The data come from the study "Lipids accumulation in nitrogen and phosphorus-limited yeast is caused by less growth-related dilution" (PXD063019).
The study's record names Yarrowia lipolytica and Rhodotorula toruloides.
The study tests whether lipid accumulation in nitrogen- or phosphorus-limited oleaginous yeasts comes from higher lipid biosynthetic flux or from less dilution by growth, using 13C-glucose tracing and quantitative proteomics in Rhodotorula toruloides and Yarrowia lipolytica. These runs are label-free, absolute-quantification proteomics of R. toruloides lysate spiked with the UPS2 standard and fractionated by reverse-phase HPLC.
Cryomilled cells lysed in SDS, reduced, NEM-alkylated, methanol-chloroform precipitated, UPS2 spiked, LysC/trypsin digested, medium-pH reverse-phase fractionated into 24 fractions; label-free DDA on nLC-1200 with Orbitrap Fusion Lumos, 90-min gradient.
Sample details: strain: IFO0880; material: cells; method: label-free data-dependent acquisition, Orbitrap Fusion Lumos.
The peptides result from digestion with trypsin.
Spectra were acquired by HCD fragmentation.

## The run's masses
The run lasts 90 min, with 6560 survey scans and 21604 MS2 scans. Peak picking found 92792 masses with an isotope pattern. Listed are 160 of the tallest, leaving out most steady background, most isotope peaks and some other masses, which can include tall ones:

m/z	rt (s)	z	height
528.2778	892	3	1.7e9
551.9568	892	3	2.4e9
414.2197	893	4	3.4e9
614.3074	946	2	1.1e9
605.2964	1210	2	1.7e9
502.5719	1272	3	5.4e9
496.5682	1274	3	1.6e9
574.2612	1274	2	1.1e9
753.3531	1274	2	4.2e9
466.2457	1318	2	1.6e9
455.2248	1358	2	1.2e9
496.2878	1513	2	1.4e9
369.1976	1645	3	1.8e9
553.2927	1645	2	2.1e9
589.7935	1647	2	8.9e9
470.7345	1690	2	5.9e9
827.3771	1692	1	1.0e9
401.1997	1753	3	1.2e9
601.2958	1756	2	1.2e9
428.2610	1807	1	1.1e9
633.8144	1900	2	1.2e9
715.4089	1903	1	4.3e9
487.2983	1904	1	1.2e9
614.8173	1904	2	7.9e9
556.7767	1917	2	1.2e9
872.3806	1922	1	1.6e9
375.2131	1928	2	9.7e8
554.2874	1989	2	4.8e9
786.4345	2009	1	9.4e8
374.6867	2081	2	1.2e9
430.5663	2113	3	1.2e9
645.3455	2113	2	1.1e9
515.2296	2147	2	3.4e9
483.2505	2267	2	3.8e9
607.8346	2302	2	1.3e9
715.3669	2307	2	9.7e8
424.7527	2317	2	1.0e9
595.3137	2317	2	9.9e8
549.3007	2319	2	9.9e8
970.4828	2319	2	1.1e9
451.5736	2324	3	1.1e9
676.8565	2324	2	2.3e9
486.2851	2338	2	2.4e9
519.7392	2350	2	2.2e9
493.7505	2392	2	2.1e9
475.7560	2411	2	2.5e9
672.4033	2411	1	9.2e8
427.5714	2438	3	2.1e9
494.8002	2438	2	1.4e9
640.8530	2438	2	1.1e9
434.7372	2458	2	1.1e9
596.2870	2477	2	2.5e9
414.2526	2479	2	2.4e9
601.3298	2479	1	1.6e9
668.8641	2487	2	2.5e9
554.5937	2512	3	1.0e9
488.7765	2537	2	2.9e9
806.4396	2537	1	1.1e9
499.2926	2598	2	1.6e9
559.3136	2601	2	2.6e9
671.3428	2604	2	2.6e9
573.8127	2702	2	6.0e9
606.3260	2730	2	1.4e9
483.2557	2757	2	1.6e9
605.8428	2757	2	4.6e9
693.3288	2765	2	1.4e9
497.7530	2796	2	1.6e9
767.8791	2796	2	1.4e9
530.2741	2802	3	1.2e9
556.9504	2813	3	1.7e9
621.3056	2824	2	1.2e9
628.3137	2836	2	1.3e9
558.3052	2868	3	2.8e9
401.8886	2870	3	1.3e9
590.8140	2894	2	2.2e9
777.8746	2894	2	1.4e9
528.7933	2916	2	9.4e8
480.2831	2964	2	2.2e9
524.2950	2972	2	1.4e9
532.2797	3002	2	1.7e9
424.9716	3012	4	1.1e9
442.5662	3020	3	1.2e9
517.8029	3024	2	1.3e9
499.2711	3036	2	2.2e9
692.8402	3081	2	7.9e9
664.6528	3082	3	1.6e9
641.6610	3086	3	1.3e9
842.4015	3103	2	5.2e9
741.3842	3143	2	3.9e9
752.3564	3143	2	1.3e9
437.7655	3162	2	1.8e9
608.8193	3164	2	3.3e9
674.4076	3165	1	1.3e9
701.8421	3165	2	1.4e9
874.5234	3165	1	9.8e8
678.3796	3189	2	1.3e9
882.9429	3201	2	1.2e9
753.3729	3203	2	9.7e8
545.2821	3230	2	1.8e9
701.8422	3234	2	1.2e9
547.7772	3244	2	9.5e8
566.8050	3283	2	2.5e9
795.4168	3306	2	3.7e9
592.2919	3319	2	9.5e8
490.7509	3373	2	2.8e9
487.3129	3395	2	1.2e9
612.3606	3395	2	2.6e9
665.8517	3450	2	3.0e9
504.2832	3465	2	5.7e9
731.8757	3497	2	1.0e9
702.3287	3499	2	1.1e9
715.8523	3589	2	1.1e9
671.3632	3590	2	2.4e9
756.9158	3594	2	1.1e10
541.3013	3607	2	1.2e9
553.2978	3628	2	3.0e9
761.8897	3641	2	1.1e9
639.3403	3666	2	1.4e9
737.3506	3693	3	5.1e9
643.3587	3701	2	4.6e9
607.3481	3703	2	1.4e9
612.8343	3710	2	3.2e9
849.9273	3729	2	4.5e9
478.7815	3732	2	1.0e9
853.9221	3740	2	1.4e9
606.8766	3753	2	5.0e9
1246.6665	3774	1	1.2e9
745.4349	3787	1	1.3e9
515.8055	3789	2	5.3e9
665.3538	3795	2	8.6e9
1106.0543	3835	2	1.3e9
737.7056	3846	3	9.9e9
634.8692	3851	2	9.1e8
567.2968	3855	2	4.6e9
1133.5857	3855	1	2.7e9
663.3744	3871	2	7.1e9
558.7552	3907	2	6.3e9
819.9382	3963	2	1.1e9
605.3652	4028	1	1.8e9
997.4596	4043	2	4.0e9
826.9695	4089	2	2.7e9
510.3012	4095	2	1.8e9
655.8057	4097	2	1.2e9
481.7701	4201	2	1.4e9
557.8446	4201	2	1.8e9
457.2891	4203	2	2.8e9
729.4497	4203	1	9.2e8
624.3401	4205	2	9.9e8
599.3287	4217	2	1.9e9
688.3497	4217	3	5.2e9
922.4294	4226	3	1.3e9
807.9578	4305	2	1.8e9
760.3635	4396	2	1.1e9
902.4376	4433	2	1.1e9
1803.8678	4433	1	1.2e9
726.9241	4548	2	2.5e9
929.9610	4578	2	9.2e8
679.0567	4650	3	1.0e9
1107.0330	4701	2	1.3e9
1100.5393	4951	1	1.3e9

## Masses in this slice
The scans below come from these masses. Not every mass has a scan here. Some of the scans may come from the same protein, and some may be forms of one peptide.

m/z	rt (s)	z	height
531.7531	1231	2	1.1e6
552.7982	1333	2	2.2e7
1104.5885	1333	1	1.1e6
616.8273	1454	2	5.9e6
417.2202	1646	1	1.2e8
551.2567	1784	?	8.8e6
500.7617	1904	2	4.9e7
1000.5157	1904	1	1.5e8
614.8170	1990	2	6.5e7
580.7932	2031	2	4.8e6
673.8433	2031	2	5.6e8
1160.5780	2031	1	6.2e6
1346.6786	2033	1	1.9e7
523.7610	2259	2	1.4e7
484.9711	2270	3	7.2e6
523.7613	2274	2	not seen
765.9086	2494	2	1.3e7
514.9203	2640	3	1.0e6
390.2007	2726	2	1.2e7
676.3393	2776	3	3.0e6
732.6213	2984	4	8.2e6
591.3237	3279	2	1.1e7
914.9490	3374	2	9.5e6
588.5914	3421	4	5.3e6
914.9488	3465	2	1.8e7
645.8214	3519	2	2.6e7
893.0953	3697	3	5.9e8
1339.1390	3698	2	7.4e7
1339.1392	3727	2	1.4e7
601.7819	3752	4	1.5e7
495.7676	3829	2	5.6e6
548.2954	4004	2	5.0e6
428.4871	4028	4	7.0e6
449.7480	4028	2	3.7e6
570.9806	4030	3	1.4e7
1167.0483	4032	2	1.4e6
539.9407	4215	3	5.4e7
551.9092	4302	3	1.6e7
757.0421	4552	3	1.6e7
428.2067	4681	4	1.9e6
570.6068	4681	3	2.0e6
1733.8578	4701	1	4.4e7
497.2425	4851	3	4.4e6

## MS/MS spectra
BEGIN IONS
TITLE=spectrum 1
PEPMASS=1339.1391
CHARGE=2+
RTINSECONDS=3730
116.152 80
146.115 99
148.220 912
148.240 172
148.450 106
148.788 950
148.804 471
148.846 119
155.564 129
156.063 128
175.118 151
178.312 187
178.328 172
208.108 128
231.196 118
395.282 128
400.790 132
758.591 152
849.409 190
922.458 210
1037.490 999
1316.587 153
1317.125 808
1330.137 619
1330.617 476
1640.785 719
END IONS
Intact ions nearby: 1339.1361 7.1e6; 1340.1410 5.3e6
First choice: SRTFTTVEDNQTTVTFPVYEGER
P(correct): 60%
Alternatives: nothing close
Ions assigned: [(175.12, "y1"), (849.41, "y7"), (1640.79, "y14"), (922.46, "b8"), (1037.49, "b9"), (1330.14, "p-H2O++"), (1330.62, "p-NH3++")]

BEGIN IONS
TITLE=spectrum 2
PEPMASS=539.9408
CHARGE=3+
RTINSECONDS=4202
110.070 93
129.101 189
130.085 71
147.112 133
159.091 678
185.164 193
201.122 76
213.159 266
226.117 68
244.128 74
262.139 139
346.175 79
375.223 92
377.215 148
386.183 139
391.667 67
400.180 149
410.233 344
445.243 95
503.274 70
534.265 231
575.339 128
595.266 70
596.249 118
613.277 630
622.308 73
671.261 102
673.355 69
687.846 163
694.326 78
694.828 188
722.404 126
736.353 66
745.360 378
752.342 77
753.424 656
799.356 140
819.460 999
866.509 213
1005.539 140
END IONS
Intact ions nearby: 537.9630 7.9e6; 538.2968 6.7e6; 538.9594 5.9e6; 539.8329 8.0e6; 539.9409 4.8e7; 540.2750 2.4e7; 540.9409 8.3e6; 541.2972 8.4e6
First choice: KDMTHWPFTVIDK
P(correct): 99%
Alternatives: nothing close
Ions assigned: [(147.11, "y1"), (262.14, "y2"), (375.22, "y3"), (575.34, "y5"), (722.40, "y6"), (819.46, "y7"), (410.23, "y7++"), (1005.54, "y8"), (503.27, "y8++"), (687.85, "y11++"), (745.36, "y12++"), (244.13, "b2"), (613.28, "b5"), (799.36, "b6"), (400.18, "b6++"), (736.35, "b12++"), (129.10, "y1-H2O"), (130.09, "y1-NH3"), (226.12, "b2-H2O"), (595.27, "b5-H2O"), (596.25, "b5-NH3"), (391.67, "b6-NH3++"), (534.27, "p-NH3+++"), (185.16, "int. VI-CO"), (201.12, "int. TV"), (213.16, "int. VI"), (346.18, "int. PFT"), (445.24, "int. PFTV"), (673.36, "int. PFTVID"), (110.07, "immonium H"), (159.09, "immonium W")]

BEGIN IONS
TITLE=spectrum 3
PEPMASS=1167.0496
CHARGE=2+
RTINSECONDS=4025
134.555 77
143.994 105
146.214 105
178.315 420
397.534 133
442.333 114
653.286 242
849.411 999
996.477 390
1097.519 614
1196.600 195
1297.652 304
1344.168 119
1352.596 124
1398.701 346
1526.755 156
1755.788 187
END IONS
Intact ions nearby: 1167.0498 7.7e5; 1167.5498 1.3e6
First choice: FTTVEDNQTTVTFPVYEGER
P(correct): 90%
Alternatives: nothing close
Ions assigned: [(653.29, "y5"), (849.41, "y7"), (996.48, "y8"), (1097.52, "y9"), (1196.60, "y10"), (1297.65, "y11"), (1398.70, "y12"), (1526.76, "y13"), (1755.79, "y15")]

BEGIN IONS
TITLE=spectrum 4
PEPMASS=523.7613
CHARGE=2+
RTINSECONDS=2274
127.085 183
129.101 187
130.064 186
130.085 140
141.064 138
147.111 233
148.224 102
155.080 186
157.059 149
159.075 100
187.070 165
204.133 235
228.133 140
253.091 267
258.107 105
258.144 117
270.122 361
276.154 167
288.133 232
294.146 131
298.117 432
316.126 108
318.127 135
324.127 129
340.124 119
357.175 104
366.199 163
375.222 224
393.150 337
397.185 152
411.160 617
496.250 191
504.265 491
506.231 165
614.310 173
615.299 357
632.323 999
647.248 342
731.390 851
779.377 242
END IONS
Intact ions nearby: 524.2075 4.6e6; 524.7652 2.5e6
First choice: EWVQEVEK
P(correct): 99%
Alternatives: nothing close
Ions assigned: [(147.11, "y1"), (276.15, "y2"), (375.22, "y3"), (504.27, "y4"), (632.32, "y5"), (731.39, "y6"), (366.20, "y6++"), (316.13, "b2"), (129.10, "y1-H2O"), (130.09, "y1-NH3"), (258.14, "y2-H2O"), (614.31, "y5-H2O"), (615.30, "y5-NH3"), (298.12, "b2-H2O"), (397.19, "b3-H2O"), (288.13, "a2"), (228.13, "int. VQ"), (258.11, "int. QE"), (357.18, "int. VQE")]

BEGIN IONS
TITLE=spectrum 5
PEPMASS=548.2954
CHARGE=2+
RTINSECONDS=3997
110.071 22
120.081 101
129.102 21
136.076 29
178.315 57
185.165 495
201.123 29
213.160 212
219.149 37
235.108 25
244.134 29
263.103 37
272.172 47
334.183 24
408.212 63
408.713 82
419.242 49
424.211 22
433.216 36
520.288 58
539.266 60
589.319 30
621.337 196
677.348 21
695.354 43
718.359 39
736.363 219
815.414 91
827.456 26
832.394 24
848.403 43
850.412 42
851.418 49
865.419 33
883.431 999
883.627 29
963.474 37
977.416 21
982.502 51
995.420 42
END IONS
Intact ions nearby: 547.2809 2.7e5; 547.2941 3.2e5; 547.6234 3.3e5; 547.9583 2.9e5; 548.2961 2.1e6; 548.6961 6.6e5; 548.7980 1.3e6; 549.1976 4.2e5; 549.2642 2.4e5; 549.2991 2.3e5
First choice: LVFDTTFPR
P(correct): 99%
Alternatives: nothing close
Ions assigned: [(272.17, "y2"), (419.24, "y3"), (520.29, "y4"), (621.34, "y5"), (736.36, "y6"), (883.43, "y7"), (982.50, "y8"), (213.16, "b2"), (677.35, "b6"), (718.36, "y6-H2O"), (865.42, "y7-H2O"), (433.22, "y7-H2O++"), (185.17, "a2"), (235.11, "int. FD-CO"), (263.10, "int. FD"), (120.08, "immonium F")]

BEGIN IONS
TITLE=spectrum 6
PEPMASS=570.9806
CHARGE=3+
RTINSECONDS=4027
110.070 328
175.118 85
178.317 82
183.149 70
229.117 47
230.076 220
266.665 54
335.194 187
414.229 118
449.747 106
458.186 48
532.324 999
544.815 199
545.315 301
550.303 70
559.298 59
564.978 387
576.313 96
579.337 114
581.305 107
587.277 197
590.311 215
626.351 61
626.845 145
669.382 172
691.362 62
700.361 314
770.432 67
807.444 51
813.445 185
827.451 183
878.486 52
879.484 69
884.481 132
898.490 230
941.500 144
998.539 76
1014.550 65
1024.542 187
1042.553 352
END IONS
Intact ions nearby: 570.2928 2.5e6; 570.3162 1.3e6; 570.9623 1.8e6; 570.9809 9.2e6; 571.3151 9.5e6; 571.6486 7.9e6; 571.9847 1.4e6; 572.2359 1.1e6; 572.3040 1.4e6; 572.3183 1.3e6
First choice: SLRDDILAGTHPLFR
P(correct): 99%
Alternatives: nothing close
Ions assigned: [(175.12, "y1"), (532.32, "y4"), (266.67, "y4++"), (669.38, "y5"), (335.19, "y5++"), (770.43, "y6"), (827.45, "y7"), (414.23, "y7++"), (898.49, "y8"), (449.75, "y8++"), (587.28, "b5"), (700.36, "b6"), (813.45, "b7"), (884.48, "b8"), (941.50, "b9"), (1042.55, "b10"), (590.31, "b11++"), (1024.54, "b10-H2O"), (581.31, "b11-H2O++"), (1014.55, "a10"), (564.98, "p-H2O+++"), (229.12, "int. DI"), (110.07, "immonium H")]

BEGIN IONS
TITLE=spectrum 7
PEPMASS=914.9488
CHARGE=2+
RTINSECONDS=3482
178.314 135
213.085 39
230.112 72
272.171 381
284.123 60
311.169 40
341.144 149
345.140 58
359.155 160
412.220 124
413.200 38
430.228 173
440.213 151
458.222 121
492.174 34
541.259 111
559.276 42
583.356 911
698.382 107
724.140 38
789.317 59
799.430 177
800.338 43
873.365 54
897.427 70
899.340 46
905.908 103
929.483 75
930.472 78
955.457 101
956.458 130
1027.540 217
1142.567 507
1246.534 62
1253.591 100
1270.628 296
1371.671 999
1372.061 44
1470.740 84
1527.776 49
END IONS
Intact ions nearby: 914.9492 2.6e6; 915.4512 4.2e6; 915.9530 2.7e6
First choice: ETAGVTQDLDTDPTLPR
P(correct): 99%
Alternatives: nothing close
Ions assigned: [(272.17, "y2"), (583.36, "y5"), (698.38, "y6"), (799.43, "y7"), (1027.54, "y9"), (1142.57, "y10"), (1270.63, "y11"), (1371.67, "y12"), (1470.74, "y13"), (1527.78, "y14"), (359.16, "b4"), (458.22, "b5"), (559.28, "b6"), (1246.53, "b12"), (1253.59, "y11-NH3"), (213.09, "b2-H2O"), (284.12, "b3-H2O"), (341.14, "b4-H2O"), (440.21, "b5-H2O"), (541.26, "b6-H2O"), (897.43, "b9-H2O"), (430.23, "a5"), (230.11, "int. TQ"), (345.14, "int. TQD")]

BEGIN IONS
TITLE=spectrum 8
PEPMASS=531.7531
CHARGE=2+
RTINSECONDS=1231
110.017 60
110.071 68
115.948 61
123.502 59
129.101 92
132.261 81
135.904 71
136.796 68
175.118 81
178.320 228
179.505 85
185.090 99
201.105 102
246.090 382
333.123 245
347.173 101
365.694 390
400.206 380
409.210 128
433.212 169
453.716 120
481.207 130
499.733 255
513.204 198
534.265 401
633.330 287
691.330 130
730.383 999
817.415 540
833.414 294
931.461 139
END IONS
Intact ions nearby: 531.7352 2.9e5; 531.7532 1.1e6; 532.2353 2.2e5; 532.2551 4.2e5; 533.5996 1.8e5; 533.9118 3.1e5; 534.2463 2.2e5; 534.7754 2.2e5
First choice: MNSPVTSNGR
P(correct): 99%
Alternatives: nothing close
Ions assigned: [(175.12, "y1"), (433.21, "y4"), (534.27, "y5"), (633.33, "y6"), (730.38, "y7"), (365.69, "y7++"), (817.42, "y8"), (409.21, "y8++"), (931.46, "y9"), (246.09, "b2"), (333.12, "b3"), (400.21, "y8-H2O++"), (185.09, "int. SP")]

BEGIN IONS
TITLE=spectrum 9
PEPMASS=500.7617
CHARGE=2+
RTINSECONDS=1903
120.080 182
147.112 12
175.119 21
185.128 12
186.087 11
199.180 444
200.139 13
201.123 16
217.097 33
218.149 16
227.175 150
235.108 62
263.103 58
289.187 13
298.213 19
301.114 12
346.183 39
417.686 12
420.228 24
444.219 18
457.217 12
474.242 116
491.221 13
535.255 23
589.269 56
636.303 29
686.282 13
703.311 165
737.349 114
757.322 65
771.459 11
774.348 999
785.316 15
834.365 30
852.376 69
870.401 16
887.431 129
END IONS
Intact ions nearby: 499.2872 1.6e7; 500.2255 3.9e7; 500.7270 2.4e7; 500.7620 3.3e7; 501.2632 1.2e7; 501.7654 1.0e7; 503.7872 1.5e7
First choice: IIANDQGNR
P(correct): 99%
Alternatives: nothing close
Ions assigned: [(175.12, "y1"), (346.18, "y3"), (474.24, "y4"), (589.27, "y5"), (703.31, "y6"), (774.35, "y7"), (887.43, "y8"), (444.22, "y8++"), (227.18, "b2"), (298.21, "b3"), (457.22, "y4-NH3"), (686.28, "y6-NH3"), (757.32, "y7-NH3"), (870.40, "y8-NH3"), (199.18, "a2"), (185.13, "int. IA"), (186.09, "int. AN"), (301.11, "int. AND")]

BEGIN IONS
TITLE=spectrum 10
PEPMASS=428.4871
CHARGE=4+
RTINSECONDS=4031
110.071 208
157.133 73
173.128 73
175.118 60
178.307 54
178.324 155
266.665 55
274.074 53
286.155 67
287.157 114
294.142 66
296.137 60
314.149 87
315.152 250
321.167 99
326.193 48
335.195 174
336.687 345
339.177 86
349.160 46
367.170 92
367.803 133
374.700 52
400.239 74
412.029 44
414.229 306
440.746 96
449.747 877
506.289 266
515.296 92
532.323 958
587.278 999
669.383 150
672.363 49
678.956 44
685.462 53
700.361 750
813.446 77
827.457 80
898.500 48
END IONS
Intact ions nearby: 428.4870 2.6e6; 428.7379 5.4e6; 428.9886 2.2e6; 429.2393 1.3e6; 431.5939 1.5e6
The same neutral mass as scan 6, in a different charge state and at about the same time. Shared peaks include scan 6's y1, y4, y4++, y5, y5++, y7, y7++ and y8++.
First choice: SLRDDILAGTHPLFR
P(correct): 99%
Alternatives: nothing close
Ions assigned: [(175.12, "y1"), (532.32, "y4"), (266.67, "y4++"), (669.38, "y5"), (335.20, "y5++"), (827.46, "y7"), (414.23, "y7++"), (449.75, "y8++"), (506.29, "y9++"), (587.28, "b5"), (294.14, "b5++"), (700.36, "b6"), (813.45, "b7"), (515.30, "y4-NH3"), (440.75, "y8-H2O++"), (173.13, "a2"), (672.36, "a6"), (296.14, "int. GTH"), (367.17, "int. AGTH"), (110.07, "immonium H")]

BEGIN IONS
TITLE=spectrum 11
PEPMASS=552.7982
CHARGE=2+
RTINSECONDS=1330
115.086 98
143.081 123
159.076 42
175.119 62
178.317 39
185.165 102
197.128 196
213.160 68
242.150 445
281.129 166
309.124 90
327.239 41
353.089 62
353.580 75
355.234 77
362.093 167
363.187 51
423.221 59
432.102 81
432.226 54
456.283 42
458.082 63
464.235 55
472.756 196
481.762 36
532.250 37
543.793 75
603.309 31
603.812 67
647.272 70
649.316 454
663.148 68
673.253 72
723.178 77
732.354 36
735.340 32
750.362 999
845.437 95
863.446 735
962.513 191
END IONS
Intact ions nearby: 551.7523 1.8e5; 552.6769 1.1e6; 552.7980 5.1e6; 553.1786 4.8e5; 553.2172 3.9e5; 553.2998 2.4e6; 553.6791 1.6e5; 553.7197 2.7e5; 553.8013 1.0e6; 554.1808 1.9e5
First choice: AAVLTGQTSEK
P(correct): 99%
Alternatives: nothing close
Ions assigned: [(363.19, "y3"), (464.24, "y4"), (649.32, "y6"), (750.36, "y7"), (863.45, "y8"), (432.23, "y8++"), (962.51, "y9"), (481.76, "y9++"), (143.08, "b2"), (242.15, "b3"), (355.23, "b4"), (456.28, "b5"), (732.35, "y7-H2O"), (845.44, "y8-H2O"), (423.22, "y8-H2O++"), (472.76, "y9-H2O++"), (115.09, "a2"), (327.24, "a4"), (543.79, "p-H2O++"), (159.08, "int. TG"), (185.17, "int. VL-CO"), (213.16, "int. VL")]

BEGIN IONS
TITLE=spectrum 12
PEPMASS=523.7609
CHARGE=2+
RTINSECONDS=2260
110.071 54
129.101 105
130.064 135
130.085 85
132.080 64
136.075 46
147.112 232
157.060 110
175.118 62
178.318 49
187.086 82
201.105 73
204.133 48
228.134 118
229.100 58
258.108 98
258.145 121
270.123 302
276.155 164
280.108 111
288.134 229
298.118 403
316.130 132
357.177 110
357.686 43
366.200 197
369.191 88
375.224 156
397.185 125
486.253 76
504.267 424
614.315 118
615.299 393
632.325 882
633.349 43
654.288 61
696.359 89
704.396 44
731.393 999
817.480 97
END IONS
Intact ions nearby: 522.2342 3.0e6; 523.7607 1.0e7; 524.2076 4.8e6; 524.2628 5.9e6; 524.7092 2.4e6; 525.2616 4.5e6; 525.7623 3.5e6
Same precursor as scan 4 and at about the same time. Recurring here: that scan's b2, y1, y2, y3, y4, y5, y6 and y6++.
First choice: EWVQEVEK
P(correct): 99%
Alternatives: nothing close
Ions assigned: [(147.11, "y1"), (276.16, "y2"), (375.22, "y3"), (504.27, "y4"), (632.33, "y5"), (731.39, "y6"), (366.20, "y6++"), (316.13, "b2"), (129.10, "y1-H2O"), (130.09, "y1-NH3"), (258.15, "y2-H2O"), (486.25, "y4-H2O"), (614.32, "y5-H2O"), (615.30, "y5-NH3"), (357.69, "y6-NH3++"), (298.12, "b2-H2O"), (397.19, "b3-H2O"), (654.29, "b5-H2O"), (288.13, "a2"), (228.13, "int. VQ"), (258.11, "int. QE"), (357.18, "int. VQE")]

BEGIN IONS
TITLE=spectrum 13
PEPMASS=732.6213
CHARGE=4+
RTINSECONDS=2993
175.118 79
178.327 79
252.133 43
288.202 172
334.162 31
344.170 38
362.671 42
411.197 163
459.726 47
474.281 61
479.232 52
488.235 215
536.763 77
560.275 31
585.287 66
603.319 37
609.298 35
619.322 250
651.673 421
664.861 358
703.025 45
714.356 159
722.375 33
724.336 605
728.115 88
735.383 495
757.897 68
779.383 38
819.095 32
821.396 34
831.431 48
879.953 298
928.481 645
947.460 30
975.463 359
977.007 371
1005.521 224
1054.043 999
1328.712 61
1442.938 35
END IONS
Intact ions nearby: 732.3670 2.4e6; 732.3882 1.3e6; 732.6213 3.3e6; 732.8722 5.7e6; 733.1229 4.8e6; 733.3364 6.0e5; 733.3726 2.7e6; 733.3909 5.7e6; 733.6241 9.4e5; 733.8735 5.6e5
First choice: DSGRGPPGPPGPPPFADGPPRPPPAQQQR
P(correct): 90%
Alternatives: nothing close
Ions assigned: [(175.12, "y1"), (1328.71, "y12"), (664.86, "y12++"), (722.38, "y13++"), (757.90, "y14++"), (831.43, "y15++"), (879.95, "y16++"), (928.48, "y17++"), (619.32, "y17+++"), (977.01, "y18++"), (651.67, "y18+++"), (1005.52, "y19++"), (1054.04, "y20++"), (703.03, "y20+++"), (735.38, "y21+++"), (819.10, "y24+++"), (334.16, "b7++"), (724.34, "b8"), (362.67, "b8++"), (821.40, "b9"), (411.20, "b9++"), (459.73, "b10++"), (975.46, "b11"), (488.24, "b11++"), (536.76, "b12++"), (585.29, "b13++"), (479.23, "b11-H2O++"), (728.12, "p-H2O++++"), (252.13, "int. GPP")]

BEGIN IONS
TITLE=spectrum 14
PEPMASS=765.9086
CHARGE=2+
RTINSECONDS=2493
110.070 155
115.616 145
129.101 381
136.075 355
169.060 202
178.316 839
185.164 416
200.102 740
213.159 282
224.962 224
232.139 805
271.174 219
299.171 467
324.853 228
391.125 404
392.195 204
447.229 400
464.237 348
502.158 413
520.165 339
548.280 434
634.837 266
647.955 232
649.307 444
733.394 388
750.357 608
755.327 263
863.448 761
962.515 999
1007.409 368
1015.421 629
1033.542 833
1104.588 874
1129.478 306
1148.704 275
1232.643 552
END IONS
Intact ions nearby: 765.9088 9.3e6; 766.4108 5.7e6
Relative to scan 11, this peptide measures about 426.22 Da heavier. The peaks in common include scan 11's y4, y6, y7, y8 and y9.
First choice: GAAVQAAVLTGQTSEK
P(correct): 99%
Alternatives: nothing close
Ions assigned: [(464.24, "y4"), (649.31, "y6"), (750.36, "y7"), (863.45, "y8"), (962.52, "y9"), (1033.54, "y10"), (1104.59, "y11"), (1232.64, "y12"), (200.10, "b3"), (299.17, "b4"), (129.10, "y1-H2O"), (271.17, "a4"), (185.16, "int. VL-CO"), (213.16, "int. VL")]

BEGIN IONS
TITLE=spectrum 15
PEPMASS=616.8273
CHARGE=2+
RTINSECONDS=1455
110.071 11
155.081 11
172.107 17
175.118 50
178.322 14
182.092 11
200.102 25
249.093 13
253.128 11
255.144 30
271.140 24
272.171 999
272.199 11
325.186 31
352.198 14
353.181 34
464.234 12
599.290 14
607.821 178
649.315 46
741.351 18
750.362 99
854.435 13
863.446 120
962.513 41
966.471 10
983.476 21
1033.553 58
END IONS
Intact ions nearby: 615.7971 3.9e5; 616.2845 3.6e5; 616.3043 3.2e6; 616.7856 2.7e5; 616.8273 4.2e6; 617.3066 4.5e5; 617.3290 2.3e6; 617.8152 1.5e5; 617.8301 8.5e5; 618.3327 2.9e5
Relative to scan 11, this peptide measures about 128.06 Da heavier. Shared peaks include scan 11's y4, y6, y7, y8 and y9. Shifted by that mass: scan 11's b2 to 271.14 (b3 here).
First choice: QAAVLTGQTSEK
P(correct): 99%
Alternatives: nothing close
Ions assigned: [(464.23, "y4"), (649.32, "y6"), (750.36, "y7"), (863.45, "y8"), (962.51, "y9"), (1033.55, "y10"), (200.10, "b2"), (271.14, "b3"), (182.09, "b2-H2O"), (253.13, "b3-H2O"), (352.20, "b4-H2O"), (353.18, "b4-NH3"), (172.11, "a2"), (607.82, "p-H2O++")]

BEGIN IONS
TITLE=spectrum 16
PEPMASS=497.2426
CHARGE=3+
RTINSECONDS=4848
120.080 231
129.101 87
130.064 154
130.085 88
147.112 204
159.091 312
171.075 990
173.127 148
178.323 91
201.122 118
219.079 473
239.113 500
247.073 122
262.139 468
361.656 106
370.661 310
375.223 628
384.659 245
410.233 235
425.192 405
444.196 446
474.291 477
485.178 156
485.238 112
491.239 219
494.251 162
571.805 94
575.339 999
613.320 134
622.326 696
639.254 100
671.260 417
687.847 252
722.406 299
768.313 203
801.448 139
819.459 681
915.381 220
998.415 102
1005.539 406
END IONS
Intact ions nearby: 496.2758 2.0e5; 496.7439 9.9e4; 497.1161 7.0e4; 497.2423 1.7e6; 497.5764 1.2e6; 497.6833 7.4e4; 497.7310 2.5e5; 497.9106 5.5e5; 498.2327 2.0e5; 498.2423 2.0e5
Relative to scan 2, this peptide measures about 128.09 Da lighter. The peaks in common include that scan's y2, y3, y5, y6, y7, y7++, y8 and y11++. Shifted by that mass: scan 2's b5 to 485.18 (b4 here), b6 to 671.26 (b5 here).
First choice: DMTHWPFTVIDK
P(correct): 99%
Alternatives: nothing close
Ions assigned: [(147.11, "y1"), (262.14, "y2"), (375.22, "y3"), (474.29, "y4"), (575.34, "y5"), (722.41, "y6"), (819.46, "y7"), (410.23, "y7++"), (1005.54, "y8"), (571.81, "y9++"), (622.33, "y10++"), (687.85, "y11++"), (247.07, "b2"), (485.18, "b4"), (671.26, "b5"), (768.31, "b6"), (384.66, "b6++"), (915.38, "b7"), (129.10, "y1-H2O"), (130.09, "y1-NH3"), (801.45, "y7-H2O"), (613.32, "y10-H2O++"), (998.42, "b8-H2O"), (219.08, "a2"), (491.24, "p-H2O+++"), (173.13, "int. TV-CO"), (201.12, "int. TV"), (239.11, "int. TH"), (425.19, "int. THW"), (120.08, "immonium F"), (159.09, "immonium W")]

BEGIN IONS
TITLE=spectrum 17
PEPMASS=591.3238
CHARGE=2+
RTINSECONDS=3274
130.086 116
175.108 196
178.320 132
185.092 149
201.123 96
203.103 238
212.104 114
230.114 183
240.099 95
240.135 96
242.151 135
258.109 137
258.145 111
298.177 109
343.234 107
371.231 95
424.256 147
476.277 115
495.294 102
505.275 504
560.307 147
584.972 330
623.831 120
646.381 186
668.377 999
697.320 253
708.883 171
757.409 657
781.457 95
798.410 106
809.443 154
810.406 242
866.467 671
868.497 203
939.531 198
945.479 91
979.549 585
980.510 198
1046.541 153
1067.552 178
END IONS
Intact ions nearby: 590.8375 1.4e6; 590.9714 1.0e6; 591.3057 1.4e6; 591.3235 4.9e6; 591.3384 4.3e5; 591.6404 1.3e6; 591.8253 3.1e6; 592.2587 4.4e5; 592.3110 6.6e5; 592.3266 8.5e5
First choice: TTLGYAVSELK
P(correct): 99%
Alternatives: nothing close
Ions assigned: [(476.28, "y4"), (646.38, "y6"), (809.44, "y7"), (866.47, "y8"), (979.55, "y9"), (203.10, "b2"), (130.09, "y1-NH3"), (371.23, "y3-H2O"), (185.09, "b2-H2O"), (298.18, "b3-H2O"), (175.11, "a2"), (240.14, "int. AVS-H2O"), (258.15, "int. AVS")]

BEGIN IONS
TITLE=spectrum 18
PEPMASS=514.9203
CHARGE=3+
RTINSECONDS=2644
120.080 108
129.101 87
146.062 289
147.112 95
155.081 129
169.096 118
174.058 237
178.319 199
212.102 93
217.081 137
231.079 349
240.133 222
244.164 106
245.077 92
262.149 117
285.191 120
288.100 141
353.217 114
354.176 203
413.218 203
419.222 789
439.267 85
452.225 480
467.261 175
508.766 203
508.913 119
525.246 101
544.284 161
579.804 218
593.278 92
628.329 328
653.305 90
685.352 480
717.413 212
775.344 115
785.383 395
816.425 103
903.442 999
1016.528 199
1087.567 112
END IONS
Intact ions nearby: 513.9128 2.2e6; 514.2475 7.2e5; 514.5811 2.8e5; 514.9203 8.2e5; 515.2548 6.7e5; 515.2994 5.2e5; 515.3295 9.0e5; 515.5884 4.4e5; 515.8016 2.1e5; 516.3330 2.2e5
First choice: [Acetyl]-MGGPAALPNVHDGHK
P(correct): 99%
Alternatives: nothing close
Ions assigned: [(147.11, "y1"), (593.28, "y5"), (903.44, "y8"), (452.23, "y8++"), (1016.53, "y9"), (508.77, "y9++"), (1087.57, "y10"), (544.28, "y10++"), (579.80, "y11++"), (628.33, "y12++"), (419.22, "y12+++"), (685.35, "y14++"), (174.06, "b1"), (231.08, "b2"), (288.10, "b3"), (129.10, "y1-H2O"), (146.06, "a1"), (508.91, "p-H2O+++"), (155.08, "int. GP"), (169.10, "int. PA"), (212.10, "int. PN"), (240.13, "int. PAA"), (353.22, "int. PAAL")]

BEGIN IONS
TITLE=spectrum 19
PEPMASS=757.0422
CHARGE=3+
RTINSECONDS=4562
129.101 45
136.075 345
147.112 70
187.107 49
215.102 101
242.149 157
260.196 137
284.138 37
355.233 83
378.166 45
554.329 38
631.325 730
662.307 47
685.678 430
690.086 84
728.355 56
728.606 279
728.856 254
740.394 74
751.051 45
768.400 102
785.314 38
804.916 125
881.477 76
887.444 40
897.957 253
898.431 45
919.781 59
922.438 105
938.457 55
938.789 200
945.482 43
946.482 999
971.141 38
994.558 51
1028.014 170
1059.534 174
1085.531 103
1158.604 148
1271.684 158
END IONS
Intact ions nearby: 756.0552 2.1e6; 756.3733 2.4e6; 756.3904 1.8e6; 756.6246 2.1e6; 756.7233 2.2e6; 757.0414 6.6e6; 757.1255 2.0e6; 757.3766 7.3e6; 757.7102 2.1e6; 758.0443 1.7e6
First choice: VDYPWEQEDILLHNEVAAK
P(correct): 99%
Alternatives: nothing close
Ions assigned: [(147.11, "y1"), (768.40, "y7"), (881.48, "y8"), (994.56, "y9"), (554.33, "y10++"), (740.39, "y13++"), (804.92, "y14++"), (897.96, "y15++"), (946.48, "y16++"), (631.33, "y16+++"), (1028.01, "y17++"), (685.68, "y17+++"), (1085.53, "y18++"), (215.10, "b2"), (378.17, "b3"), (129.10, "y1-H2O"), (187.11, "a2"), (242.15, "int. VAA"), (284.14, "int. PW"), (785.31, "int. PWEQED"), (136.08, "immonium Y")]

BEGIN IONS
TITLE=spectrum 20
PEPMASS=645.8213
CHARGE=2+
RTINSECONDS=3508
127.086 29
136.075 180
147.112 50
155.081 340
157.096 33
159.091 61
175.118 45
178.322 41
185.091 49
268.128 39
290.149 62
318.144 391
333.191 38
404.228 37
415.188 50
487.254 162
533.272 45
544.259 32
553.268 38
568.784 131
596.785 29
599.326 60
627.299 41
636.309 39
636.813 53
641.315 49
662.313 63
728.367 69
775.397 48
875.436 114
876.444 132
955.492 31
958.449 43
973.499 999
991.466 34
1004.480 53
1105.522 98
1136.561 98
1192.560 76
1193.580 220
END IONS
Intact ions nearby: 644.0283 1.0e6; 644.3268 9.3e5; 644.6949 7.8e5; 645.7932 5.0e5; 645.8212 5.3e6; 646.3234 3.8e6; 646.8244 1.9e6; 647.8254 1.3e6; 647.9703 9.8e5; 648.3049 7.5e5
First choice: PGYPTIEEAWK
P(correct): 99%
Alternatives: nothing close
Ions assigned: [(147.11, "y1"), (333.19, "y2"), (404.23, "y3"), (533.27, "y4"), (662.31, "y5"), (775.40, "y6"), (876.44, "y7"), (973.50, "y8"), (487.25, "y8++"), (1136.56, "y9"), (568.78, "y9++"), (1193.58, "y10"), (155.08, "b2"), (318.14, "b3"), (958.45, "b9"), (955.49, "y8-H2O"), (127.09, "a2"), (290.15, "a3"), (636.81, "p-H2O++"), (641.32, "int. PTIEEA"), (136.08, "immonium Y"), (159.09, "immonium W")]

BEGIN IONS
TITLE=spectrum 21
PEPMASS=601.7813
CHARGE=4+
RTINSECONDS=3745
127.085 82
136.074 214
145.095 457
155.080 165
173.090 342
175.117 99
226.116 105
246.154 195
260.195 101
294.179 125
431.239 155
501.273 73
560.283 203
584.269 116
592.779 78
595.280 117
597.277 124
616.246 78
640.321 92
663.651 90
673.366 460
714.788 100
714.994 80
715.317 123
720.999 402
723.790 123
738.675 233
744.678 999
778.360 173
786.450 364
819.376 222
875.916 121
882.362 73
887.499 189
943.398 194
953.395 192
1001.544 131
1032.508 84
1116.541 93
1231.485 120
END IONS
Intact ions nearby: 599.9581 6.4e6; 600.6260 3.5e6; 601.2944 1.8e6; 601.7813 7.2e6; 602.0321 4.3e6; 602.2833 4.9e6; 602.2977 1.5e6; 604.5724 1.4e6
First choice: unidentified

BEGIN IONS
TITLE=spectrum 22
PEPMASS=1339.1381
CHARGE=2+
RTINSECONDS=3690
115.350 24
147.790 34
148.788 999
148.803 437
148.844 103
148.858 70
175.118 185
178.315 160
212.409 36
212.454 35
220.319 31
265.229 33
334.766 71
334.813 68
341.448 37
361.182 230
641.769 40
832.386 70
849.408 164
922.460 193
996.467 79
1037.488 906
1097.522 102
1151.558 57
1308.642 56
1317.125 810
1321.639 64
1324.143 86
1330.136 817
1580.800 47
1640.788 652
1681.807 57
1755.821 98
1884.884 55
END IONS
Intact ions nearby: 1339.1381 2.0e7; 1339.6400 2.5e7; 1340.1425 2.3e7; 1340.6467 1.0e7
Against scan 3, the neutral mass is about 344.18 Da heavier. Recurring here: that scan's y7, y8, y9 and y15.
First choice: SRTFTTVEDNQTTVTFPVYEGER
P(correct): 90%
Alternatives: nothing close
Ions assigned: [(175.12, "y1"), (361.18, "y3"), (849.41, "y7"), (996.47, "y8"), (1097.52, "y9"), (1640.79, "y14"), (1755.82, "y15"), (922.46, "b8"), (1037.49, "b9"), (1681.81, "b15"), (832.39, "y7-NH3"), (1330.14, "p-H2O++")]

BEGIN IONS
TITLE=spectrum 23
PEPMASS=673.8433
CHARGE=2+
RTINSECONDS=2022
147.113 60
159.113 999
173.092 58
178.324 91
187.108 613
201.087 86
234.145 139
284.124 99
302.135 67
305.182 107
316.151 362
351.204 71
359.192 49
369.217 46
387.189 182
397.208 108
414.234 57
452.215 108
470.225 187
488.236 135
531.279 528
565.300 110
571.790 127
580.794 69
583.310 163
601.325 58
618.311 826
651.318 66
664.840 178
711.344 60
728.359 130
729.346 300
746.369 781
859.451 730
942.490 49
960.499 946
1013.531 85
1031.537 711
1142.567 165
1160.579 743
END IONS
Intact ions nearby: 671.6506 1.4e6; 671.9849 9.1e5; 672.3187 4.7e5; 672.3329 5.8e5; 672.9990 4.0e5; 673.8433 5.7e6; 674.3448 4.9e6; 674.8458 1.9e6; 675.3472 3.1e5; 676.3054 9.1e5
First choice: SVEATLQSPEASK
P(correct): 99%
Alternatives: nothing close
Ions assigned: [(147.11, "y1"), (234.15, "y2"), (305.18, "y3"), (531.28, "y5"), (618.31, "y6"), (746.37, "y7"), (859.45, "y8"), (960.50, "y9"), (1031.54, "y10"), (1160.58, "y11"), (580.79, "y11++"), (187.11, "b2"), (316.15, "b3"), (387.19, "b4"), (488.24, "b5"), (601.33, "b6"), (728.36, "y7-H2O"), (729.35, "y7-NH3"), (942.49, "y9-H2O"), (1013.53, "y10-H2O"), (1142.57, "y11-H2O"), (571.79, "y11-H2O++"), (470.23, "b5-H2O"), (583.31, "b6-H2O"), (159.11, "a2"), (359.19, "a4"), (664.84, "p-H2O++"), (173.09, "int. AT"), (201.09, "int. EA"), (284.12, "int. EAT-H2O"), (302.14, "int. EAT"), (414.23, "int. ATLQ")]

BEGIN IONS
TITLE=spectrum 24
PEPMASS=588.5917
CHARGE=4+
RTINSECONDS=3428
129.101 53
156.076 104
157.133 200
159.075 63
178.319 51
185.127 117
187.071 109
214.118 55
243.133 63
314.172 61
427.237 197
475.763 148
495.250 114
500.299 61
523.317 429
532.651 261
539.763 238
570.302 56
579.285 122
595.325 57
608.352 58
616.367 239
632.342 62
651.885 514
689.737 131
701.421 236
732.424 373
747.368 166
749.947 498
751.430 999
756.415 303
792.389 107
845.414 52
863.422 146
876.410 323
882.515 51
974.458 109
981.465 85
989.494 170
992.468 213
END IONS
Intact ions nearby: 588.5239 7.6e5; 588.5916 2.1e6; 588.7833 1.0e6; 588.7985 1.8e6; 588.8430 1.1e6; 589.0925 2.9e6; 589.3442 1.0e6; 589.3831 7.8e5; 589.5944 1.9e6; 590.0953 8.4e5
First choice: VGGAFRPAPPVASVPLARPPPAAR
P(correct): 99%
Alternatives: nothing close
Ions assigned: [(608.35, "y6"), (523.32, "y10++"), (616.37, "y12++"), (651.89, "y13++"), (701.42, "y14++"), (749.95, "y15++"), (500.30, "y15+++"), (532.65, "y16+++"), (882.52, "y18++"), (689.74, "y20+++"), (732.42, "y22+++"), (751.43, "y23+++"), (214.12, "b3"), (756.42, "b8"), (427.24, "b9++"), (475.76, "b10++"), (595.33, "b13-H2O++"), (129.10, "a2"), (157.13, "int. LA-CO"), (159.08, "int. AS"), (185.13, "int. LA")]

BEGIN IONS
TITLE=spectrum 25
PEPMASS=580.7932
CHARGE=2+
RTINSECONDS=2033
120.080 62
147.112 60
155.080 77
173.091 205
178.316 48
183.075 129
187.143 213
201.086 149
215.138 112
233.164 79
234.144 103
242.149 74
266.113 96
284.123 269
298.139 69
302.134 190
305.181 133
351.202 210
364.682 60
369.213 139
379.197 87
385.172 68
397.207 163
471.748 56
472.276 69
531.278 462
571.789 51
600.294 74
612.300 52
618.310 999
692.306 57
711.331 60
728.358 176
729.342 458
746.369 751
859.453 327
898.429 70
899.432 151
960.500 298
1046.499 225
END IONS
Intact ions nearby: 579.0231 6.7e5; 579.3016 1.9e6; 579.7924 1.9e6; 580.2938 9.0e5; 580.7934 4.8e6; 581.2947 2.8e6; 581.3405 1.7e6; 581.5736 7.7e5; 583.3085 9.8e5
Compared with scan 23, this peptide measures about 186.10 Da lighter. The two peak together, so the shorter may have broken off the longer in the ion source. Shared peaks include that scan's y1, y2, y3, y5, y6, y7, y8 and y9. Moved by the same mass: that scan's b4 to 201.09 (b2 here), b5 to 302.13 (b3 here).
First choice: EATLQSPEASK
P(correct): 99%
Alternatives: nothing close
Ions assigned: [(147.11, "y1"), (234.14, "y2"), (305.18, "y3"), (531.28, "y5"), (618.31, "y6"), (746.37, "y7"), (859.45, "y8"), (960.50, "y9"), (201.09, "b2"), (302.13, "b3"), (600.29, "y6-H2O"), (728.36, "y7-H2O"), (729.34, "y7-NH3"), (364.68, "y7-H2O++"), (471.75, "y9-H2O++"), (183.08, "b2-H2O"), (284.12, "b3-H2O"), (397.21, "b4-H2O"), (612.30, "b6-H2O"), (173.09, "a2"), (571.79, "p-H2O++"), (187.14, "int. TL-CO"), (215.14, "int. TL"), (242.15, "int. LQ"), (298.14, "int. PEA"), (385.17, "int. SPEA")]

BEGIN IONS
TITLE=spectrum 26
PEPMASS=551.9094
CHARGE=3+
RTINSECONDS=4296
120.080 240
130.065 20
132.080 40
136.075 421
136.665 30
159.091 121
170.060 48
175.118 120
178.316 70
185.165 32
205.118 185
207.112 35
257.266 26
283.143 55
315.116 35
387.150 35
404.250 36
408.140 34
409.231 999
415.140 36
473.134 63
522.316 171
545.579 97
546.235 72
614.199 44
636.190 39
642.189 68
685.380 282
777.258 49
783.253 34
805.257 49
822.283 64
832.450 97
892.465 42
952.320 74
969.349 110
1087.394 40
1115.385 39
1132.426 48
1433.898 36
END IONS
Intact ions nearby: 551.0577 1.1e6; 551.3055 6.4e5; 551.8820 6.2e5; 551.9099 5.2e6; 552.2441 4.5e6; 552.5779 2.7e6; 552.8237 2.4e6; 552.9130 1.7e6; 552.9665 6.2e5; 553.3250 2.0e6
First choice: WC[Nethylmaleimide]DEYFYIPHR
P(correct): 99%
Alternatives: nothing close
Ions assigned: [(175.12, "y1"), (409.23, "y3"), (205.12, "y3++"), (522.32, "y4"), (685.38, "y5"), (832.45, "y6"), (415.14, "b2"), (822.28, "b5"), (969.35, "b6"), (1132.43, "b7"), (387.15, "a2"), (546.24, "p-NH3+++"), (408.14, "int. DEY"), (473.13, "int. C[Nethylmaleimide]DE"), (120.08, "immonium F"), (136.08, "immonium Y"), (159.09, "immonium W")]

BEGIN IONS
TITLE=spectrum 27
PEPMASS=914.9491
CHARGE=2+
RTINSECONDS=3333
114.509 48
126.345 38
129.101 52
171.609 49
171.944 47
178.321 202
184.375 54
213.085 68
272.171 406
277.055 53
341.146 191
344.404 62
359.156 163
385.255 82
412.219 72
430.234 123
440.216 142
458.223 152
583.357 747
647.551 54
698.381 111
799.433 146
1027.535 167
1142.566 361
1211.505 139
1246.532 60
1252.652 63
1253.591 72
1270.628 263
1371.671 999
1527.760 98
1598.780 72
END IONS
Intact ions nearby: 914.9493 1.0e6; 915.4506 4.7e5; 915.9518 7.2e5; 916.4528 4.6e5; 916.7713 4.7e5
The same precursor as scan 7, but 2 min earlier. The peaks in common include scan 7's y5, y6, y7, y9, y10, y11, y12 and y14.
First choice: ETAGVTQDLDTDPTLPR
P(correct): 99%
Alternatives: nothing close
Ions assigned: [(272.17, "y2"), (385.26, "y3"), (583.36, "y5"), (698.38, "y6"), (799.43, "y7"), (1027.54, "y9"), (1142.57, "y10"), (1270.63, "y11"), (1371.67, "y12"), (1527.76, "y14"), (1598.78, "y15"), (359.16, "b4"), (458.22, "b5"), (1246.53, "b12"), (1253.59, "y11-NH3"), (213.09, "b2-H2O"), (341.15, "b4-H2O"), (440.22, "b5-H2O")]

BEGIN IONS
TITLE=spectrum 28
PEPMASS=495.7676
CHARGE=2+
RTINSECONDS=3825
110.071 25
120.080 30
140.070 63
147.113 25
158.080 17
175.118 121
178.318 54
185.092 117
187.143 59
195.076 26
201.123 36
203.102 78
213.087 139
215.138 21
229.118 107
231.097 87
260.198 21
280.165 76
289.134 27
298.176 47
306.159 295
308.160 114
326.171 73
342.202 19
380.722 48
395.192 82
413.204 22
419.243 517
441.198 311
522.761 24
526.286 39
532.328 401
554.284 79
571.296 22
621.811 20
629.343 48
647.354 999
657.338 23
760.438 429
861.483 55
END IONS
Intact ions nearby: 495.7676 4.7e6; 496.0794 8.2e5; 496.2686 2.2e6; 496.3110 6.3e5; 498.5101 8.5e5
First choice: ETIDLLMR
P(correct): 99%
Alternatives: nothing close
Ions assigned: [(175.12, "y1"), (306.16, "y2"), (419.24, "y3"), (532.33, "y4"), (647.35, "y5"), (760.44, "y6"), (380.72, "y6++"), (861.48, "y7"), (231.10, "b2"), (289.13, "y2-NH3"), (629.34, "y5-H2O"), (213.09, "b2-H2O"), (326.17, "b3-H2O"), (441.20, "b4-H2O"), (554.28, "b5-H2O"), (203.10, "a2"), (187.14, "int. TI-CO"), (201.12, "int. ID-CO"), (215.14, "int. TI"), (229.12, "int. ID"), (342.20, "int. IDL")]

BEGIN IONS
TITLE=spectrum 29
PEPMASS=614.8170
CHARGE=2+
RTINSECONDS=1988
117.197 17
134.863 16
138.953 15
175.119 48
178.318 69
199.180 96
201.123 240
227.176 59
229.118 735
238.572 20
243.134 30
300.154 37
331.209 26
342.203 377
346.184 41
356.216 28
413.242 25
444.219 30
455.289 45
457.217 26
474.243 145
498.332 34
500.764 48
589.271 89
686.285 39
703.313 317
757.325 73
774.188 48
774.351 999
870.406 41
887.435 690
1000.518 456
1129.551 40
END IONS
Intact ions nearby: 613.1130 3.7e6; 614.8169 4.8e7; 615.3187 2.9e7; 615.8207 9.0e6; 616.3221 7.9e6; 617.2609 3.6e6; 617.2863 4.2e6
Compared with scan 9, this peptide measures about 228.11 Da heavier. Recurring here: scan 9's y1, y3, y4, y5, y6, y7, y8 and y8++. Shifted by that mass: that scan's b2 to 455.29 (b4 here).
First choice: VEIIANDQGNR
P(correct): 99%
Alternatives: nothing close
Ions assigned: [(175.12, "y1"), (346.18, "y3"), (474.24, "y4"), (589.27, "y5"), (703.31, "y6"), (774.35, "y7"), (887.44, "y8"), (444.22, "y8++"), (1000.52, "y9"), (500.76, "y9++"), (1129.55, "y10"), (229.12, "b2"), (342.20, "b3"), (455.29, "b4"), (457.22, "y4-NH3"), (686.29, "y6-NH3"), (757.33, "y7-NH3"), (870.41, "y8-NH3"), (201.12, "a2"), (199.18, "int. II-CO"), (227.18, "int. II"), (243.13, "int. EI"), (356.22, "int. EII")]

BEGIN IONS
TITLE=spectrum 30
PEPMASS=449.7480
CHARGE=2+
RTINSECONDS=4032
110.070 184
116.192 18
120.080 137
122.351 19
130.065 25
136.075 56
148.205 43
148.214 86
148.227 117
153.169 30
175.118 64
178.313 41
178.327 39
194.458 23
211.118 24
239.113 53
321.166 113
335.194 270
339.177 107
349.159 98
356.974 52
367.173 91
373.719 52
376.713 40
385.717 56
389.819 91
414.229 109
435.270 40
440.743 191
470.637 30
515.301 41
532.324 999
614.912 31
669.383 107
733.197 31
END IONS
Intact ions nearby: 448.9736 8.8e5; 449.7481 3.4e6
Relative to scan 10, this peptide measures about 812.44 Da lighter. The two peak together, so the shorter may have broken off the longer in the ion source. The peaks in common include scan 10's y1, y4, y5, y5++ and y7++.
First choice: AGTHPLFR
P(correct): 99%
Alternatives: nothing close
Ions assigned: [(175.12, "y1"), (435.27, "y3"), (532.32, "y4"), (669.38, "y5"), (335.19, "y5++"), (385.72, "y6++"), (414.23, "y7++"), (367.17, "b4"), (515.30, "y4-NH3"), (376.71, "y6-H2O++"), (349.16, "b4-H2O"), (339.18, "a4"), (440.74, "p-H2O++"), (211.12, "int. TH-CO"), (239.11, "int. TH"), (110.07, "immonium H"), (120.08, "immonium F")]

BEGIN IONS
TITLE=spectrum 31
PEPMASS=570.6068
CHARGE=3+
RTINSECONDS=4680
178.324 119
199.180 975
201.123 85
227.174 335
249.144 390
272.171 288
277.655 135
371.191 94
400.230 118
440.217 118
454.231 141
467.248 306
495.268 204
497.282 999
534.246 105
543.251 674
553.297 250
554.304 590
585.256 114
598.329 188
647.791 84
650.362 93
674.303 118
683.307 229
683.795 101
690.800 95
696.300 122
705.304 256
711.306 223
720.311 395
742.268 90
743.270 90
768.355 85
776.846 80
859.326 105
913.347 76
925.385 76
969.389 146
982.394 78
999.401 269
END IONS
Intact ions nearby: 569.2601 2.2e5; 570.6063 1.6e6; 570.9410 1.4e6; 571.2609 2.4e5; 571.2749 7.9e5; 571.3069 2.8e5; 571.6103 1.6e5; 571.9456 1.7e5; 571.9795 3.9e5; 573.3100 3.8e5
First choice: LLGEFELSGITPQPR plus an iron(III) ion in place of three protons (+52.911 Da), site not determined
P(correct): 90%
Alternatives: nothing close
Ions assigned: [(272.17, "y2"), (400.23, "y3"), (497.28, "y4"), (249.14, "y4++"), (598.33, "y5"), (227.17, "b2"), (742.27, "b6"), (999.40, "b9"), (705.30, "y12-NH3++"), (199.18, "a2"), (201.12, "int. LS")]

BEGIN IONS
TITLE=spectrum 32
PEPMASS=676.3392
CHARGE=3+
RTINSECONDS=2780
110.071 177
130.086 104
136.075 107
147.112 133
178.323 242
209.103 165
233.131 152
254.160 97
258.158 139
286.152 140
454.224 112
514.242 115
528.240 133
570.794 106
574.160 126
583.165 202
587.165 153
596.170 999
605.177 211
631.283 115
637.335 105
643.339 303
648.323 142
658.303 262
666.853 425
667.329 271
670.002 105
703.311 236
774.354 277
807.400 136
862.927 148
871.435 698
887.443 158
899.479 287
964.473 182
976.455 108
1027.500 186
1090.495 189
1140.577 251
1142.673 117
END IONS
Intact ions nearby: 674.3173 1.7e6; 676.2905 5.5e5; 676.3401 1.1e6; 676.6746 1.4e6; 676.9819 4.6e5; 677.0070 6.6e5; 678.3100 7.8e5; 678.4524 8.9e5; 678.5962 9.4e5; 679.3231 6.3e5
Relative to scan 29, this peptide measures about 798.38 Da heavier. The peaks in common include that scan's y6, y7 and y8. Shifted by that mass: that scan's b2 to 1027.50 (b8 here), b3 to 1140.58 (b9 here).
First choice: VWQNDRVEIIANDQGNR
P(correct): 90%
Alternatives: nothing close
Ions assigned: [(703.31, "y6"), (774.35, "y7"), (887.44, "y8"), (807.40, "y14++"), (871.44, "y15++"), (964.47, "y16++"), (286.15, "b2"), (1027.50, "b8"), (514.24, "b8++"), (1140.58, "b9"), (570.79, "b9++"), (862.93, "y15-NH3++"), (258.16, "a2")]

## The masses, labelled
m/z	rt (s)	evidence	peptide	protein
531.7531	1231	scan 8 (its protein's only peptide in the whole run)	MNSPVTSNGR	RHTO0S02e05754g1_1 (A0A061AHU5) (rests on one peptide)
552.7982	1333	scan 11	AAVLTGQTSEK	non-chaperonin molecular chaperone ATPase (A0A0K3CKS4)
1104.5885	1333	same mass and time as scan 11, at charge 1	AAVLTGQTSEK	non-chaperonin molecular chaperone ATPase (A0A0K3CKS4)
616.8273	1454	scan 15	QAAVLTGQTSEK	non-chaperonin molecular chaperone ATPase (A0A0K3CKS4)
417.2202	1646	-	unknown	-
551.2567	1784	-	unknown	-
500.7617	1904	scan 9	IIANDQGNR	non-chaperonin molecular chaperone ATPase (A0A0K3CKS4)
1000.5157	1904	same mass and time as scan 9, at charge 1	IIANDQGNR	non-chaperonin molecular chaperone ATPase (A0A0K3CKS4)
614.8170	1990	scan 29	VEIIANDQGNR	non-chaperonin molecular chaperone ATPase (A0A0K3CKS4)
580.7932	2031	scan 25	EATLQSPEASK	non-chaperonin molecular chaperone ATPase (A0A0K3CKS4)
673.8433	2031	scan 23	SVEATLQSPEASK	non-chaperonin molecular chaperone ATPase (A0A0K3CKS4)
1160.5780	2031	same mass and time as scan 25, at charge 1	EATLQSPEASK	non-chaperonin molecular chaperone ATPase (A0A0K3CKS4)
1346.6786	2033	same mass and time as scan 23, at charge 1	SVEATLQSPEASK	non-chaperonin molecular chaperone ATPase (A0A0K3CKS4)
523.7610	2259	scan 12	EWVQEVEK	BY PROTMAP: gi|472582346|gb|EMS20038.1| cytosolic Fe-S cluster assembly factor NAR1 [Rhodosporidium toruloides NP11] gi|647400251|emb|CDR45544.1| RHTO0S11e01816g1_1 [Rhodosporidium toruloides] (A0A0K3CAS8)
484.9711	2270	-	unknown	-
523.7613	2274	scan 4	EWVQEVEK	BY PROTMAP: gi|472582346|gb|EMS20038.1| cytosolic Fe-S cluster assembly factor NAR1 [Rhodosporidium toruloides NP11] gi|647400251|emb|CDR45544.1| RHTO0S11e01816g1_1 [Rhodosporidium toruloides] (A0A0K3CAS8)
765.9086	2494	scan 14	GAAVQAAVLTGQTSEK	non-chaperonin molecular chaperone ATPase (A0A0K3CKS4)
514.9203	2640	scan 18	[Acetyl]-MGGPAALPNVHDGHK	Xanthine phosphoribosyltransferase 1 (A0A2T0AG99)
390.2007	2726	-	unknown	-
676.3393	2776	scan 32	VWQNDRVEIIANDQGNR	non-chaperonin molecular chaperone ATPase (A0A0K3CKS4)
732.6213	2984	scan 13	DSGRGPPGPPGPPPFADGPPRPPPAQQQR	Uncharacterized protein (A0A2T0ADS7)
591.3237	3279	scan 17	TTLGYAVSELK	Xanthine phosphoribosyltransferase 1 (A0A2T0AG99)
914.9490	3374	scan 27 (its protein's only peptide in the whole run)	ETAGVTQDLDTDPTLPR	DNA-directed RNA polymerase subunit (A0A2T0ABY2) (rests on one peptide)
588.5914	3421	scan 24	VGGAFRPAPPVASVPLARPPPAAR	BY PROTMAP: gi|472584436|gb|EMS22030.1| glycerophosphoryl diester phosphodiesterase [Rhodosporidium toruloides NP11] gi|647395225|emb|CDR36482.1| RHTO0S02e02784g1_1 [Rhodosporidium toruloides] (A0A0K3CVV1)
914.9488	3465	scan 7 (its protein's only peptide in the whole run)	ETAGVTQDLDTDPTLPR	DNA-directed RNA polymerase subunit (A0A2T0ABY2) (rests on one peptide)
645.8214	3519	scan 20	PGYPTIEEAWK	BY PROTMAP: gi|472587808|gb|EMS25304.1| indole-3-acetaldehyde reductase (NADPH) [Rhodosporidium toruloides NP11] gi|647398869|emb|CDR43119.1| RHTO0S07e08504g1_1 [Rhodosporidium toruloides] (A0A0K3CGF4)
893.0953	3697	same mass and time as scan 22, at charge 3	SRTFTTVEDNQTTVTFPVYEGER	non-chaperonin molecular chaperone ATPase (A0A0K3CKS4)
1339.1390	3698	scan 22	SRTFTTVEDNQTTVTFPVYEGER	non-chaperonin molecular chaperone ATPase (A0A0K3CKS4)
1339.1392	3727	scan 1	SRTFTTVEDNQTTVTFPVYEGER (uncertain)	non-chaperonin molecular chaperone ATPase (A0A0K3CKS4), if the peptide is right
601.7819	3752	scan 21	unknown	-
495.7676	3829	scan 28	ETIDLLMR	BY PROTMAP: gi|472584436|gb|EMS22030.1| glycerophosphoryl diester phosphodiesterase [Rhodosporidium toruloides NP11] gi|647395225|emb|CDR36482.1| RHTO0S02e02784g1_1 [Rhodosporidium toruloides] (A0A0K3CVV1)
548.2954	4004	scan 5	LVFDTTFPR	BY PROTMAP: gi|472582346|gb|EMS20038.1| cytosolic Fe-S cluster assembly factor NAR1 [Rhodosporidium toruloides NP11] gi|647400251|emb|CDR45544.1| RHTO0S11e01816g1_1 [Rhodosporidium toruloides] (A0A0K3CAS8)
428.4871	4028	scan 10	SLRDDILAGTHPLFR	Uncharacterized protein (A0A2T0ADS7)
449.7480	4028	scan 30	AGTHPLFR	Uncharacterized protein (A0A2T0ADS7)
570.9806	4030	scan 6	SLRDDILAGTHPLFR	Uncharacterized protein (A0A2T0ADS7)
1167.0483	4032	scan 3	FTTVEDNQTTVTFPVYEGER	non-chaperonin molecular chaperone ATPase (A0A0K3CKS4)
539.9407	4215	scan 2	KDMTHWPFTVIDK	non-chaperonin molecular chaperone ATPase (A0A0K3CKS4)
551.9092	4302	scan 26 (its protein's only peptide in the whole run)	WC[Nethylmaleimide]DEYFYIPHR	coproporphyrinogen oxidase (A0A2T0AAY9) (rests on one peptide)
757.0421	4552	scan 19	VDYPWEQEDILLHNEVAAK	Xanthine phosphoribosyltransferase 1 (A0A2T0AG99)
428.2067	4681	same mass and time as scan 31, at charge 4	LLGEFELSGITPQPR, carrying an iron(III) ion in place of three protons (+52.911 Da) at an undetermined site	non-chaperonin molecular chaperone ATPase (A0A0K3CKS4)
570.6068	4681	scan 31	LLGEFELSGITPQPR with an iron(III) ion in place of three protons (+52.911 Da) (unlocalised)	non-chaperonin molecular chaperone ATPase (A0A0K3CKS4)
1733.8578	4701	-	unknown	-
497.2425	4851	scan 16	DMTHWPFTVIDK	non-chaperonin molecular chaperone ATPase (A0A0K3CKS4)

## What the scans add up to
- Scans 2, 3, 9, 11, 14, 15, 16, 22, 23, 25, 29, 31 and 32: 13 peptides of non-chaperonin molecular chaperone ATPase (FGENESH: predicted gene_9.267, A0A0K3CKS4). These scans cover residues 37-53, 102-114, 392-407, 445-467, 475-489 and 568-580 of its 629 residues. Scan 1 may belong here too.
- Scans 4, 5 and 12: 2 peptides of BY PROTMAP: gi|472582346|gb|EMS20038.1| cytosolic Fe-S cluster assembly factor NAR1 [Rhodosporidium toruloides NP11] gi|647400251|emb|CDR45544.1| RHTO0S11e01816g1_1 [Rhodosporidium toruloides] (FGENESH: predicted gene_3.64, A0A0K3CAS8). These scans cover residues 154-162 and 603-610 of its 695 residues.
- Scans 6, 10, 13 and 30: 3 peptides of Uncharacterized protein (AAT19DRAFT_13166, A0A2T0ADS7). These scans cover residues 26-40 and 729-757 of its 950 residues.
- Scans 17, 18 and 19: 3 peptides of Xanthine phosphoribosyltransferase 1 (AAT19DRAFT_12445, A0A2T0AG99). These scans cover residues 1-15, 137-147 and 203-221 of its 227 residues.
- Scans 24 and 28: 2 peptides of BY PROTMAP: gi|472584436|gb|EMS22030.1| glycerophosphoryl diester phosphodiesterase [Rhodosporidium toruloides NP11] gi|647395225|emb|CDR36482.1| RHTO0S02e02784g1_1 [Rhodosporidium toruloides] (FGENESH: predicted gene_17.170, A0A0K3CVV1). These scans cover residues 110-117 and 307-330 of its 333 residues.